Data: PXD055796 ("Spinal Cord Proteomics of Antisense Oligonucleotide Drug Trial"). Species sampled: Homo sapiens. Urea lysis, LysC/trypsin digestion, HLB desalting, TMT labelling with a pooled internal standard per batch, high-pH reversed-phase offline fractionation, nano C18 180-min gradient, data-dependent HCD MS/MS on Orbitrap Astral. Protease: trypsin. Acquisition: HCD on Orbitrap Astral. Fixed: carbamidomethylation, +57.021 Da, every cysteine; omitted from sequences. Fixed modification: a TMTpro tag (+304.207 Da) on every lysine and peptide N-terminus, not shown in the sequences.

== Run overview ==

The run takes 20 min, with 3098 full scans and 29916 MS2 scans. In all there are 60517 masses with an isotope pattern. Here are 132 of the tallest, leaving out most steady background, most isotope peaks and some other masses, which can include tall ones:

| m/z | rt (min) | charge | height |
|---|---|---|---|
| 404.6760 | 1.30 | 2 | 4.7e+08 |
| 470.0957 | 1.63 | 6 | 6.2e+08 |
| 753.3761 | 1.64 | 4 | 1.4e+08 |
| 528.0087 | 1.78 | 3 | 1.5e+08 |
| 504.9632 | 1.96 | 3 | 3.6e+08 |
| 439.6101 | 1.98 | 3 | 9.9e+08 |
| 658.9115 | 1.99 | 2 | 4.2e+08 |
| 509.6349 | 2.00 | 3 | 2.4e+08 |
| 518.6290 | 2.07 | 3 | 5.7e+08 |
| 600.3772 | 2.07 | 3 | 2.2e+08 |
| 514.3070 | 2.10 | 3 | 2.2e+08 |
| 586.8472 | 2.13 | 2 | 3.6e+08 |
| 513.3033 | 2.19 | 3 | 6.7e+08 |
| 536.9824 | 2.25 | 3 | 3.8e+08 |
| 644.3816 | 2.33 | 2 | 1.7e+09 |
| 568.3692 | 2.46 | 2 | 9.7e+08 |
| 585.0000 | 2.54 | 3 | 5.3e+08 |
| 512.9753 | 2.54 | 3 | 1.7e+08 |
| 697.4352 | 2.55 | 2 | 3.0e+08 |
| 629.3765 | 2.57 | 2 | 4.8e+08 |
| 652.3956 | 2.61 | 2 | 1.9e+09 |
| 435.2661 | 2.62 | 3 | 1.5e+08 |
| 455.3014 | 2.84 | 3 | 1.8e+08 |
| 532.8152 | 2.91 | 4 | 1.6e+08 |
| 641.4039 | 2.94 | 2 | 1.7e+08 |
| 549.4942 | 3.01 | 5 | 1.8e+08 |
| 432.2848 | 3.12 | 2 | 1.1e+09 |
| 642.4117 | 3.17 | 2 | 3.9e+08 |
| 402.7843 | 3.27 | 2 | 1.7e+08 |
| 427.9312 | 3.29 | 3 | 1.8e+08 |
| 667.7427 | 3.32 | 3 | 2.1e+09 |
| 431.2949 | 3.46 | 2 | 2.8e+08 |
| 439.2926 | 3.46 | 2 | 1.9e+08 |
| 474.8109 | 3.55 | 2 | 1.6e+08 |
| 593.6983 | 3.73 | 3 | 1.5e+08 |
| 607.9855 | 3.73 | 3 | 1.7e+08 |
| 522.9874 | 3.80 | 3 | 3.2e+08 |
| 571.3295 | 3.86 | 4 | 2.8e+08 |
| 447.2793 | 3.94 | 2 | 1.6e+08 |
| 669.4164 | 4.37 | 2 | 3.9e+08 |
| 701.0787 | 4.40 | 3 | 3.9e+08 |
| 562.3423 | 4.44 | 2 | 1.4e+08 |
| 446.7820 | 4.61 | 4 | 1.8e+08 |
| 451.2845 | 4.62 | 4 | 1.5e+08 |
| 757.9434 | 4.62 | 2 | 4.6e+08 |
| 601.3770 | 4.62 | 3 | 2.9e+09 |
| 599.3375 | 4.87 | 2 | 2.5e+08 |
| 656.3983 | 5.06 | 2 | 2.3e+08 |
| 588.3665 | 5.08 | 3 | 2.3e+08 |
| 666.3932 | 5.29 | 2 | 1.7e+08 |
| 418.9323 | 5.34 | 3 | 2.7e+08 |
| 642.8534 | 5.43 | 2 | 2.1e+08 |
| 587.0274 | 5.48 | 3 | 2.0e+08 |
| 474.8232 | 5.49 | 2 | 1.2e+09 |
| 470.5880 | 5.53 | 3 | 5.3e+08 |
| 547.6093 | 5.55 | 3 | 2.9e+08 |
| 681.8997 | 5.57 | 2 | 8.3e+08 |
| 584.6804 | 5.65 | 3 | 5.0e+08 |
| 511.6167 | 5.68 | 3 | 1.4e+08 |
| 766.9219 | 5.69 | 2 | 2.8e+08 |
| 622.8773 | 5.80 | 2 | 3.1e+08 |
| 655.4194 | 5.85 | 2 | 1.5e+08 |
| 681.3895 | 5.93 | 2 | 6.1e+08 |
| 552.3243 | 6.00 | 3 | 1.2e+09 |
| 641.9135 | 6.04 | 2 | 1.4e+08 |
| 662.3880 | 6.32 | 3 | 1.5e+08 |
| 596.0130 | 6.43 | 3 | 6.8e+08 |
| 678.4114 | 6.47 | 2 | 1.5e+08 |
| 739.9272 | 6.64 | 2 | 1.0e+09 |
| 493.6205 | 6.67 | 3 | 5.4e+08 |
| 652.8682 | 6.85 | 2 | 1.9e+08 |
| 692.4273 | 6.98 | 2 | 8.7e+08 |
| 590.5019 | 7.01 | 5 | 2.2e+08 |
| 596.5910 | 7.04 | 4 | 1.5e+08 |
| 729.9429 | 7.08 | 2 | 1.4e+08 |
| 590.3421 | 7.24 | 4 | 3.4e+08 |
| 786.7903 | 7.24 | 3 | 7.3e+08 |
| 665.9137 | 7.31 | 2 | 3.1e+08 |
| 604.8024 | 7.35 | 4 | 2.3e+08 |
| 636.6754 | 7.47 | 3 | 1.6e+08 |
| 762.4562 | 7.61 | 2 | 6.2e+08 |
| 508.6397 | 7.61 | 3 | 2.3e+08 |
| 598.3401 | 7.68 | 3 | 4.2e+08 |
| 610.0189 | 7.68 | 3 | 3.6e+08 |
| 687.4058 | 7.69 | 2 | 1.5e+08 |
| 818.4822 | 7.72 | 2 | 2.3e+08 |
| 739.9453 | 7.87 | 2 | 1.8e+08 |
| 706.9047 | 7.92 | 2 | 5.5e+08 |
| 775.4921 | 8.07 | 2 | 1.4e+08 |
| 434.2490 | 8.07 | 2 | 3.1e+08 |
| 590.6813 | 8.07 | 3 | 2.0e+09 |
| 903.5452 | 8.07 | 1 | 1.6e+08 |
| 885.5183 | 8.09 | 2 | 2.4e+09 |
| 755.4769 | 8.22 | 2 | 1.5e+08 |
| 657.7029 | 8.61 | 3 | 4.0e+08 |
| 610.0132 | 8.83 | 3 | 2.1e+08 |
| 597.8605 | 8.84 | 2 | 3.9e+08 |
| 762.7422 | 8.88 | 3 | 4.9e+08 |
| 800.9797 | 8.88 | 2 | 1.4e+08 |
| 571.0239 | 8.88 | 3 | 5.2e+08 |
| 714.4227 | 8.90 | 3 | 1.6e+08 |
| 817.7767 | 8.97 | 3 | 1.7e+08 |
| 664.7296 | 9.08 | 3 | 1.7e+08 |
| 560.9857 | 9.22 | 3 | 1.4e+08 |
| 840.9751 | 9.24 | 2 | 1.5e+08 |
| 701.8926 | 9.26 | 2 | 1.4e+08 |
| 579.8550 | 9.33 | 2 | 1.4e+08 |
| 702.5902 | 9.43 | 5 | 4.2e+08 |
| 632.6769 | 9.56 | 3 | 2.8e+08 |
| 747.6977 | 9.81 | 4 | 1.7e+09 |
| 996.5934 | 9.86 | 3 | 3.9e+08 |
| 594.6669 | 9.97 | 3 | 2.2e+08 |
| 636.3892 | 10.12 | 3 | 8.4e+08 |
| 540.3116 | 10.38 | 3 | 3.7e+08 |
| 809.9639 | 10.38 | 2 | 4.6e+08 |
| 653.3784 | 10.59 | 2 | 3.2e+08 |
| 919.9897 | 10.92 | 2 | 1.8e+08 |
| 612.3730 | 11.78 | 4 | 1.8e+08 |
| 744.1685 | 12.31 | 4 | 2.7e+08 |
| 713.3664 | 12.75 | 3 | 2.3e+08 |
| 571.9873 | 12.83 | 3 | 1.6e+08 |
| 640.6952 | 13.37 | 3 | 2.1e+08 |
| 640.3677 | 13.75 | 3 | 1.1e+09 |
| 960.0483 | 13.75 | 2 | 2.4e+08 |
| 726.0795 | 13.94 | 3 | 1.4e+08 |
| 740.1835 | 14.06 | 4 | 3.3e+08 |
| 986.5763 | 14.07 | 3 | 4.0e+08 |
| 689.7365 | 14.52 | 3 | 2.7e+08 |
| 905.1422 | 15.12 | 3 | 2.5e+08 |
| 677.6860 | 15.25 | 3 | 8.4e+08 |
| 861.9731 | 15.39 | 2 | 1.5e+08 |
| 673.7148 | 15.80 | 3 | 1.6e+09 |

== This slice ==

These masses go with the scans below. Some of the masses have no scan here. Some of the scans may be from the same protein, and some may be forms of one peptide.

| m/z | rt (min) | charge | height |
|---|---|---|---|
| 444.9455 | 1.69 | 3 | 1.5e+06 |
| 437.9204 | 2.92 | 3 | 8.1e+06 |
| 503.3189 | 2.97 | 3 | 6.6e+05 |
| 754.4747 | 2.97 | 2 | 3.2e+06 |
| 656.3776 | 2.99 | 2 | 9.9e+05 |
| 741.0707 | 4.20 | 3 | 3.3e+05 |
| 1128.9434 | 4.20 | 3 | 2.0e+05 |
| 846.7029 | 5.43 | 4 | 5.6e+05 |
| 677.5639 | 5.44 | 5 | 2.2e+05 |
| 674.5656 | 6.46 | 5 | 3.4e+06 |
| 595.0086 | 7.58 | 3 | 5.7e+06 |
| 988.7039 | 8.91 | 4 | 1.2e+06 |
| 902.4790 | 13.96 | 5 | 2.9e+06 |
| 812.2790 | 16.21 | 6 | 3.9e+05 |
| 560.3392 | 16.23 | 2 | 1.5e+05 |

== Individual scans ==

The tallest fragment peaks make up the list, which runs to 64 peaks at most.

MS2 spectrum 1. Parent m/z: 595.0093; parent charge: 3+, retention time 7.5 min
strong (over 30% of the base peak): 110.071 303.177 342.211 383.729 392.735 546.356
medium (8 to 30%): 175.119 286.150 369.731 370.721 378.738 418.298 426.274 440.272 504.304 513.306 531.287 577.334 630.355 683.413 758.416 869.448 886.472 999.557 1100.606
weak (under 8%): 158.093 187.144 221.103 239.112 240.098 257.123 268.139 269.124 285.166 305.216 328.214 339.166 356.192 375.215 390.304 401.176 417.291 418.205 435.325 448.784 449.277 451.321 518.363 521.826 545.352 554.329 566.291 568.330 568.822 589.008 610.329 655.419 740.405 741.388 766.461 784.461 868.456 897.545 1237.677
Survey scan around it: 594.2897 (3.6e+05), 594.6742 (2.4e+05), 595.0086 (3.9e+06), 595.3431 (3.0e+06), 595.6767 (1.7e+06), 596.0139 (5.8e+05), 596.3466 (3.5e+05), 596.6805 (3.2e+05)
Ranking:
1) LQHTLQQVLDQR [very strong]
Annotated peaks: 175.119 = y1 +R | 303.177 = y2 +Q | 418.205 = y3 +D | 531.287 = y4 +L | 630.355 = y5 +V | 758.416 = y6 +Q | 886.472 = y7 +Q | 999.557 = y8 +L | 1100.606 = y9 +T | 418.298 = b1 +L | 546.356 = b2 +Q | 683.413 = b3 +H | 342.211 = b3 2+ | 784.461 = b4 +T | 392.735 = b4 2+ | 897.545 = b5 +L | 449.277 = b5 2+ | 513.306 = b6 2+ +Q | 577.334 = b7 2+ +Q | 158.093 = y1-NH3 | 285.166 = y2-H2O | 286.150 = y2-NH3 | 401.176 = y3-NH3 | 740.405 = y6-H2O | 741.388 = y6-NH3 | 868.456 = y7-H2O | 869.448 = y7-NH3 | 610.329 = y10-H2O 2+ | 383.729 = b4-H2O 2+ | 440.272 = b5-H2O 2+ | 504.304 = b6-H2O 2+ | 568.330 = b7-H2O 2+ | 568.822 = b7-NH3 2+ | 390.304 = a1 | 518.363 = a2 | 655.419 = a3 | 589.008 = precursor-H2O 3+ | 221.103 = internal HT-H2O | 239.112 = internal HT | 257.123 = internal QQ | 356.192 = internal QQV | 110.071 = immonium H | 305.216 = cleaved tag

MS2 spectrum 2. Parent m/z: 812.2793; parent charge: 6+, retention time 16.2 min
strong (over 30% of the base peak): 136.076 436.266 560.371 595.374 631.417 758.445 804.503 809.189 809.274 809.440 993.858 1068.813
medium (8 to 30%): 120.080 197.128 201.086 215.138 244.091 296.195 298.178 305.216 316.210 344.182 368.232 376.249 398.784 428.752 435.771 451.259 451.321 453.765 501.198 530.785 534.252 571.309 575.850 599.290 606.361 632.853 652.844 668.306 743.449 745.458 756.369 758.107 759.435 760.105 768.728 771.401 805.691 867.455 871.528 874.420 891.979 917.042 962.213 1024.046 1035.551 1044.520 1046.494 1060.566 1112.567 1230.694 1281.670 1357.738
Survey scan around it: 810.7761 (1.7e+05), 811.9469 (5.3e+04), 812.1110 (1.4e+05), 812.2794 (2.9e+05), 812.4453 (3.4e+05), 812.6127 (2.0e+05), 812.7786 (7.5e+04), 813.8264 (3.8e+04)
Ranking:
1) AIAANEADAVTLDAGLVYDAYLAPNNLKPVVAEFYGSK as its M+2 isotope [weak]
Annotated peaks: 451.321 = y1 +K | 595.374 = y3 +GS | 758.445 = y4 +Y | 917.042 = y11 2+ | 376.249 = b1 +A | 560.371 = b3 +IA | 631.417 = b4 +A | 745.458 = b5 +N | 1060.566 = b8 +EAD | 244.091 = internal DAG | 296.195 = internal PVV | 871.528 = internal PNNLK | 120.080 = immonium F | 136.076 = immonium Y | 305.216 = cleaved tag

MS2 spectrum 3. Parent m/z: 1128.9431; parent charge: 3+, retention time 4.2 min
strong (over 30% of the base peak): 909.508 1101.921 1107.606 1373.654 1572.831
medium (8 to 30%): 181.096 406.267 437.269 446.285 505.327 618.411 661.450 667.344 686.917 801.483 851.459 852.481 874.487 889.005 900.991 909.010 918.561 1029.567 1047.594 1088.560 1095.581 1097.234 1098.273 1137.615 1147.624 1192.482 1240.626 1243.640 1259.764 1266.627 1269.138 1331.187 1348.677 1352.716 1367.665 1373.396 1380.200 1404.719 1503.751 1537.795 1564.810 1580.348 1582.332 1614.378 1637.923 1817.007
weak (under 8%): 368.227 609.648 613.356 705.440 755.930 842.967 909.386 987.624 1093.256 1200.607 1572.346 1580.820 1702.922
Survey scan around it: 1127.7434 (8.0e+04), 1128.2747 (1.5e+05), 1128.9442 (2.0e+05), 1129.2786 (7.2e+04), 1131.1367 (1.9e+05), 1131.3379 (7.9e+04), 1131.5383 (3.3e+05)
Ranking:
1) SLLSNVEGDNAVPM[Oxidation]QHNNRPTQPLK as its M+1 isotope [moderate]
2) SLLSNVEGDNAVP[Oxidation]MQHNNRPTQPLK as its M+1 isotope [very weak]
The doubt is over which residue is modified.
Annotated peaks (best match): 661.450 = y3 +PLK | 505.327 = b2 +SL | 618.411 = b3 +L | 705.440 = b4 +S | 918.561 = b6 +NV | 1047.594 = b7 +E | 1404.719 = b11 | 437.269 = y5-NH3 2+ | 1817.007 = y13-CH4SO

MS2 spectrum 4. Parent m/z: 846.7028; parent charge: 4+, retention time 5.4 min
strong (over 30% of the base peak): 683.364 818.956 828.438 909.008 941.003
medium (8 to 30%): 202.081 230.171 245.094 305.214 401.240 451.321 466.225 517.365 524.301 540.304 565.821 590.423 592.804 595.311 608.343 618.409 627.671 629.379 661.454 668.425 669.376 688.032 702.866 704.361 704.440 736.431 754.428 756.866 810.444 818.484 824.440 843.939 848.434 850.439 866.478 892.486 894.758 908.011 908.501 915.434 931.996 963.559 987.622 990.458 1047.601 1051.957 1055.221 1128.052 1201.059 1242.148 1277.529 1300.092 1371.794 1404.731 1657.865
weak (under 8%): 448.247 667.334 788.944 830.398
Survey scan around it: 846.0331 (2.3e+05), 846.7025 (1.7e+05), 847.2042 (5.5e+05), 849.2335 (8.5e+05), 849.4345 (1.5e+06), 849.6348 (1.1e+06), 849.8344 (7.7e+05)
Ranking:
1) SLLSNVEGDNAVPM[Oxidation]QHNNRPTQPLK [strong]
Annotated peaks: 451.321 = y1 +K | 661.454 = y3 +PL | 987.622 = y6 +PTQ | 629.379 = y8 2+ +NR | 1371.794 = y9 +N | 818.956 = y11 2+ +QH | 892.486 = y12 2+ +M[Oxidation] | 941.003 = y13 2+ +P | 627.671 = y13 3+ | 618.409 = b3 +SLL | 1047.601 = b7 | 1404.731 = b11 | 810.444 = y11-NH3 2+ | 909.008 = y13-CH4SO 2+ | 931.996 = y13-H2O 2+ | 590.423 = a3 | 305.214 = cleaved tag

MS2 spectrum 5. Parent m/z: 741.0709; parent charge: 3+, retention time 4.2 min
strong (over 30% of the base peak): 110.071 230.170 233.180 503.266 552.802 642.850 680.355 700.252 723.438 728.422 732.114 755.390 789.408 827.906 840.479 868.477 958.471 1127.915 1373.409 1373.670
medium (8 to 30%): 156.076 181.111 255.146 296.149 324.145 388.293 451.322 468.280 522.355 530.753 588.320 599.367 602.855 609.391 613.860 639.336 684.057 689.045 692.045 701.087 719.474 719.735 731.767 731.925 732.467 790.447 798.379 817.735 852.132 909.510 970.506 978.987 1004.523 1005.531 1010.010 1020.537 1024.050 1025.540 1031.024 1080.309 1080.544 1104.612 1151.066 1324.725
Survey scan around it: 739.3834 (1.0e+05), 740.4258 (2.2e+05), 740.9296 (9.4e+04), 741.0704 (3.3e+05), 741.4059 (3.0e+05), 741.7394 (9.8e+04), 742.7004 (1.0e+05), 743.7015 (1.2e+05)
Ranking:
1) YSAELHVAHWNSAK [very strong]
Annotated peaks: 451.322 = y1 +K | 522.355 = y2 +A | 609.391 = y3 +S | 723.438 = y4 +N | 909.510 = y5 +W | 468.280 = b1 +Y | 755.390 = b4 +SAE | 868.477 = b5 +L | 1005.531 = b6 +H | 503.266 = b6 2+ | 1104.612 = b7 +V | 552.802 = b7 2+ | 588.320 = b8 2+ +A | 840.479 = a5 | 110.071 = immonium H

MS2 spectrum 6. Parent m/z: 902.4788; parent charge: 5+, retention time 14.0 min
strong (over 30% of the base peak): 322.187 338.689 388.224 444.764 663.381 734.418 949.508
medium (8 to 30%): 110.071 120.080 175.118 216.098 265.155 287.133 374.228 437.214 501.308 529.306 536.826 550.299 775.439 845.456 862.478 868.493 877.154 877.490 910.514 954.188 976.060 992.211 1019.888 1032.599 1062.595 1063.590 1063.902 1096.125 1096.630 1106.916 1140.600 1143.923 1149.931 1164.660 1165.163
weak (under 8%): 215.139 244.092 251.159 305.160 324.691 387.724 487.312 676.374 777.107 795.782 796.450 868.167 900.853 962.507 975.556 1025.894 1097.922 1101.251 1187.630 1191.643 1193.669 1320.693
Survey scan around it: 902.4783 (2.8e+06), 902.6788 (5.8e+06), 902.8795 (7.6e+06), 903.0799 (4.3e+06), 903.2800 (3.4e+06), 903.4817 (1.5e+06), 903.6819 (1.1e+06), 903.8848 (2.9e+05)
Ranking:
1) SHFVLIAGEPLREPVIQHGPFVMNTNEEISQAILDFR [very strong]
Annotated peaks: 175.118 = y1 +R | 322.187 = y2 +F | 437.214 = y3 +D | 550.299 = y4 +L | 663.381 = y5 +I | 734.418 = y6 +A | 862.478 = y7 +Q | 949.508 = y8 +S | 1062.595 = y9 +I | 1191.643 = y10 +E | 1320.693 = y11 +E | 529.306 = b2 +SH | 265.155 = b2 2+ | 676.374 = b3 +F | 338.689 = b3 2+ | 775.439 = b4 +V | 388.224 = b4 2+ | 444.764 = b5 2+ +L | 501.308 = b6 2+ +I | 536.826 = b7 2+ +A | 877.490 = b13 2+ | 975.556 = b15 2+ +PV | 1096.125 = b17 2+ +IQ | 1164.660 = b18 2+ +H | 795.782 = b19 3+ +G | 877.154 = b21 3+ +PF | 305.160 = y2-NH3 | 845.456 = y7-NH3 | 868.493 = b13-H2O 2+ | 216.098 = internal NT | 244.092 = internal NE | 287.133 = internal SQA | 110.071 = immonium H | 120.080 = immonium F | 976.060 = b15 2+ iso1 | 1063.590 = y9 iso1 | 1096.630 = b17 2+ iso1 | 1165.163 = b18 2+ iso1

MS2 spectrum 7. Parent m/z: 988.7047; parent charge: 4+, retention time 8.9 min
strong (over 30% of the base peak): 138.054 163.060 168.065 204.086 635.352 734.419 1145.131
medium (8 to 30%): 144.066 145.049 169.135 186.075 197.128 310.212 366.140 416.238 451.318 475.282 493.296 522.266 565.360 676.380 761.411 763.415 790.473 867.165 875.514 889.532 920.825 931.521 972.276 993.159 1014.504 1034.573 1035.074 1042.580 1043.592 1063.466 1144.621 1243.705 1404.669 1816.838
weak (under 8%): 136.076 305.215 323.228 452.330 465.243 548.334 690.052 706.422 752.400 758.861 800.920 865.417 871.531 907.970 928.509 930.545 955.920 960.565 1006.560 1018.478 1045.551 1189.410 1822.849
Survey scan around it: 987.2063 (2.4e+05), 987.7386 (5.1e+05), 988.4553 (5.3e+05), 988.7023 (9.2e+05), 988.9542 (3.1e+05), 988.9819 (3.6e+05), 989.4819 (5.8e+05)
Ranking:
1) CGLVPVLAENYN[Glycan:HexNAc2Hex9]K as its M+2 isotope [strong]
Annotated peaks: 451.318 = y1 +K | 565.360 = y2 +N | 676.380 = y9 2+ | 465.243 = b1 +C | 522.266 = b2 +G | 635.352 = b3 +L | 734.419 = b4 +V | 930.545 = b6 +PV | 1243.705 = b9 +LAE | 548.334 = y2-NH3 | 706.422 = a4 | 138.054 = HexNAc fragment | 144.066 = HexNAc fragment | 168.065 = HexNAc-2H2O | 186.075 = HexNAc-H2O | 204.086 = HexNAc | 366.140 = HexHexNAc | 763.415 = Y1 3+ | 993.159 = Y5 3+ | 1144.621 = Y1 2+ | 169.135 = internal VP-CO | 197.128 = internal VP | 310.212 = internal LVP | 136.076 = immonium Y | 305.215 = cleaved tag | 1145.131 = Y1 2+ iso1

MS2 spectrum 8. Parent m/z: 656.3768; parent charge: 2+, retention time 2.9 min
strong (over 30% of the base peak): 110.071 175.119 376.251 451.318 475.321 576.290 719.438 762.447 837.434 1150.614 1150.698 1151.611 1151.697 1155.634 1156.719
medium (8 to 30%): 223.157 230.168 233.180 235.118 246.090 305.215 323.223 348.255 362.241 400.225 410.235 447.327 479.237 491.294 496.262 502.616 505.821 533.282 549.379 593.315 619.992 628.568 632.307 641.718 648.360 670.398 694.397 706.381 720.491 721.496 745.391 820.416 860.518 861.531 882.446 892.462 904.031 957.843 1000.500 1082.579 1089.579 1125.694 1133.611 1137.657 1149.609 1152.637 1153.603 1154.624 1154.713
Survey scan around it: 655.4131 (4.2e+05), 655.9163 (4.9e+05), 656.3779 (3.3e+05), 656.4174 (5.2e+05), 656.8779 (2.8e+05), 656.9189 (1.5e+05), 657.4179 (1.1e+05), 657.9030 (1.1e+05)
Ranking:
1) AVPFPPSHR [strong]
Annotated peaks: 175.119 = y1 +R | 496.262 = y4 +PSH | 593.315 = y5 +P | 837.434 = y7 +PF | 376.251 = b1 +A | 475.321 = b2 +V | 719.438 = b4 +PF | 479.237 = y4-NH3 | 576.290 = y5-NH3 | 820.416 = y7-NH3 | 348.255 = a1 | 447.327 = a2 | 110.071 = immonium H | 305.215 = cleaved tag

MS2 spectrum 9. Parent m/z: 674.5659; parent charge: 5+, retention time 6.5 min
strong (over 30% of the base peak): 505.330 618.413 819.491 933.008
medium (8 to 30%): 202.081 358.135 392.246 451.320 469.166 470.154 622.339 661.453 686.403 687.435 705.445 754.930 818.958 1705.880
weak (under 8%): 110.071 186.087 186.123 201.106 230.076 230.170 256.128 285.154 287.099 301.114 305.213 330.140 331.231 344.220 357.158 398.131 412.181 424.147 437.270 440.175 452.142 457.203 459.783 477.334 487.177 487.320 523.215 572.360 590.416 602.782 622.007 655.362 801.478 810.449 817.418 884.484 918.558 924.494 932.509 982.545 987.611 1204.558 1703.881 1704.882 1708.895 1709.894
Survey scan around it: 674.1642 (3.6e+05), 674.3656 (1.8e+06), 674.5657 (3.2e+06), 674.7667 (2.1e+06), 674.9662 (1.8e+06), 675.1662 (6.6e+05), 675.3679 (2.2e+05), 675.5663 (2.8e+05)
Ranking:
1) SLLSNVEGDNAVPMQHNNRPTQPLK as its M+1 isotope [very strong]
Annotated peaks: 451.320 = y1 +K | 661.453 = y3 +PL | 331.231 = y3 2+ | 987.611 = y6 +PTQ | 572.360 = y7 2+ +R | 686.403 = y9 2+ +NN | 754.930 = y10 2+ +H | 818.958 = y11 2+ +Q | 884.484 = y12 2+ +M | 933.008 = y13 2+ +P | 622.339 = y13 3+ | 982.545 = y14 2+ +V | 655.362 = y14 3+ | 817.418 = y19 3+ | 392.246 = b1 +S | 505.330 = b2 +L | 618.413 = b3 +L | 705.445 = b4 +S | 819.491 = b5 +N | 918.558 = b6 +V | 437.270 = y5-NH3 2+ | 810.449 = y11-NH3 2+ | 924.494 = y13-NH3 2+ | 487.320 = b2-H2O | 687.435 = b4-H2O | 801.478 = b5-H2O | 477.334 = a2 | 590.416 = a3 | 186.087 = internal NA | 202.081 = internal SN | 230.076 = internal DN | 285.154 = internal NAV | 287.099 = internal GDN | 301.114 = internal DNA | 357.158 = internal PMQ | 358.135 = internal GDNA | 110.071 = immonium H | 305.213 = cleaved tag

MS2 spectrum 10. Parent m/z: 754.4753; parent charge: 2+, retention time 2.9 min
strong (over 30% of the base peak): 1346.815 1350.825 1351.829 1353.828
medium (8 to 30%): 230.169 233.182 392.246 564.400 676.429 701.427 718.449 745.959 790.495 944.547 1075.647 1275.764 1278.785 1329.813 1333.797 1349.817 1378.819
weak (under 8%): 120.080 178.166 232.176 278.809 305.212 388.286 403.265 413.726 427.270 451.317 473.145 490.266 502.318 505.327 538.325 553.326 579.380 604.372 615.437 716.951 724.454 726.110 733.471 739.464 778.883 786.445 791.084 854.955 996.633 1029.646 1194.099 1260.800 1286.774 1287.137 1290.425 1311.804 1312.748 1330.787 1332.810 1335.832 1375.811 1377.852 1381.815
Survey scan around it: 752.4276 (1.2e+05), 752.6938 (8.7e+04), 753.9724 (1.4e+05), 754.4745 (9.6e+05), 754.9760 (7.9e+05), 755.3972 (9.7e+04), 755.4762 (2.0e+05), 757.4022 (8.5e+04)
Ranking:
1) SIGRPELK [very strong]
Annotated peaks: 451.317 = y1 +K | 564.400 = y2 +L | 790.495 = y4 +PE | 392.246 = b1 +S | 505.327 = b2 +I | 718.449 = b4 +GR | 944.547 = b6 +PE | 701.427 = b4-NH3 | 745.959 = precursor-NH3 2+ | 305.212 = cleaved tag

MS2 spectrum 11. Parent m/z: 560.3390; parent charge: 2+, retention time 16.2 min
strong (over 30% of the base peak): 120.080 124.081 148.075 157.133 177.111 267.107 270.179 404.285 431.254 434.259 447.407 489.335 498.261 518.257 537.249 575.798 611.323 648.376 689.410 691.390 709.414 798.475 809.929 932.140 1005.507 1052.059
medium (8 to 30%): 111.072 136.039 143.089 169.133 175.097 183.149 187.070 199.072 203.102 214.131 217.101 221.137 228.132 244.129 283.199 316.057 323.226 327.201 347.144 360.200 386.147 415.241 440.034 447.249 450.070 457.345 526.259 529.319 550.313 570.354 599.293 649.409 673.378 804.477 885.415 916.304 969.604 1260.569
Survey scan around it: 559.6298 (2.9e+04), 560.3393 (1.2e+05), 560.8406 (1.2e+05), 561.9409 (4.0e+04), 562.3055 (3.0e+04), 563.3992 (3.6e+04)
Ranking: unassigned

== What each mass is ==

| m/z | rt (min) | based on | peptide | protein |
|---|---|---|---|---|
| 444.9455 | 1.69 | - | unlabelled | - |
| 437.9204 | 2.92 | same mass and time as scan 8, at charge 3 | AVPFPPSHR | PPP3CA (or a close relative) |
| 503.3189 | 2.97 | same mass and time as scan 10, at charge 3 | SIGRPELK | PIR |
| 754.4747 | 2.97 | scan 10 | SIGRPELK | PIR |
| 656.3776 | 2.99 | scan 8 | AVPFPPSHR | PPP3CA (or a close relative) |
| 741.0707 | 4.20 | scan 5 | YSAELHVAHWNSAK | CA1 |
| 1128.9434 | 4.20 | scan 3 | SLLSNVEGDNAVPM[Oxidation]QHNNRPTQPLK as its M+1 isotope (uncertain) | CA1, if the peptide is right |
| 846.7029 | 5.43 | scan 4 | SLLSNVEGDNAVPM[Oxidation]QHNNRPTQPLK | CA1 |
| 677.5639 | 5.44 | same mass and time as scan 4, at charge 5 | SLLSNVEGDNAVPM[Oxidation]QHNNRPTQPLK | CA1 |
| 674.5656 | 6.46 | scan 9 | SLLSNVEGDNAVPMQHNNRPTQPLK as its M+1 isotope | CA1 |
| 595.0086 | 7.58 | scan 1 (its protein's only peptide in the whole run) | LQHTLQQVLDQR | DFFA (rests on one peptide) |
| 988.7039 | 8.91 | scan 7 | CGLVPVLAENYN[Glycan:HexNAc2Hex9]K as its M+2 isotope | TF |
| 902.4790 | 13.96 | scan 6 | SHFVLIAGEPLREPVIQHGPFVMNTNEEISQAILDFR | PIR |
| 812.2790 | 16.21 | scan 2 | AIAANEADAVTLDAGLVYDAYLAPNNLKPVVAEFYGSK as its M+2 isotope (uncertain) | TF, if the peptide is right |
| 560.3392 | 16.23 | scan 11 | unlabelled | - |

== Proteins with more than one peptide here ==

- Scans 4, 5 and 9: 2 peptides of Carbonic anhydrase 1 (CA1, P00915). These scans cover residues 115-128 and 229-253 of its 261 residues. Scan 3 may belong here too.
- Scans 6 and 10: 2 peptides of Pirin (PIR, O00625). These scans cover residues 27-34 and 236-272 of its 290 residues.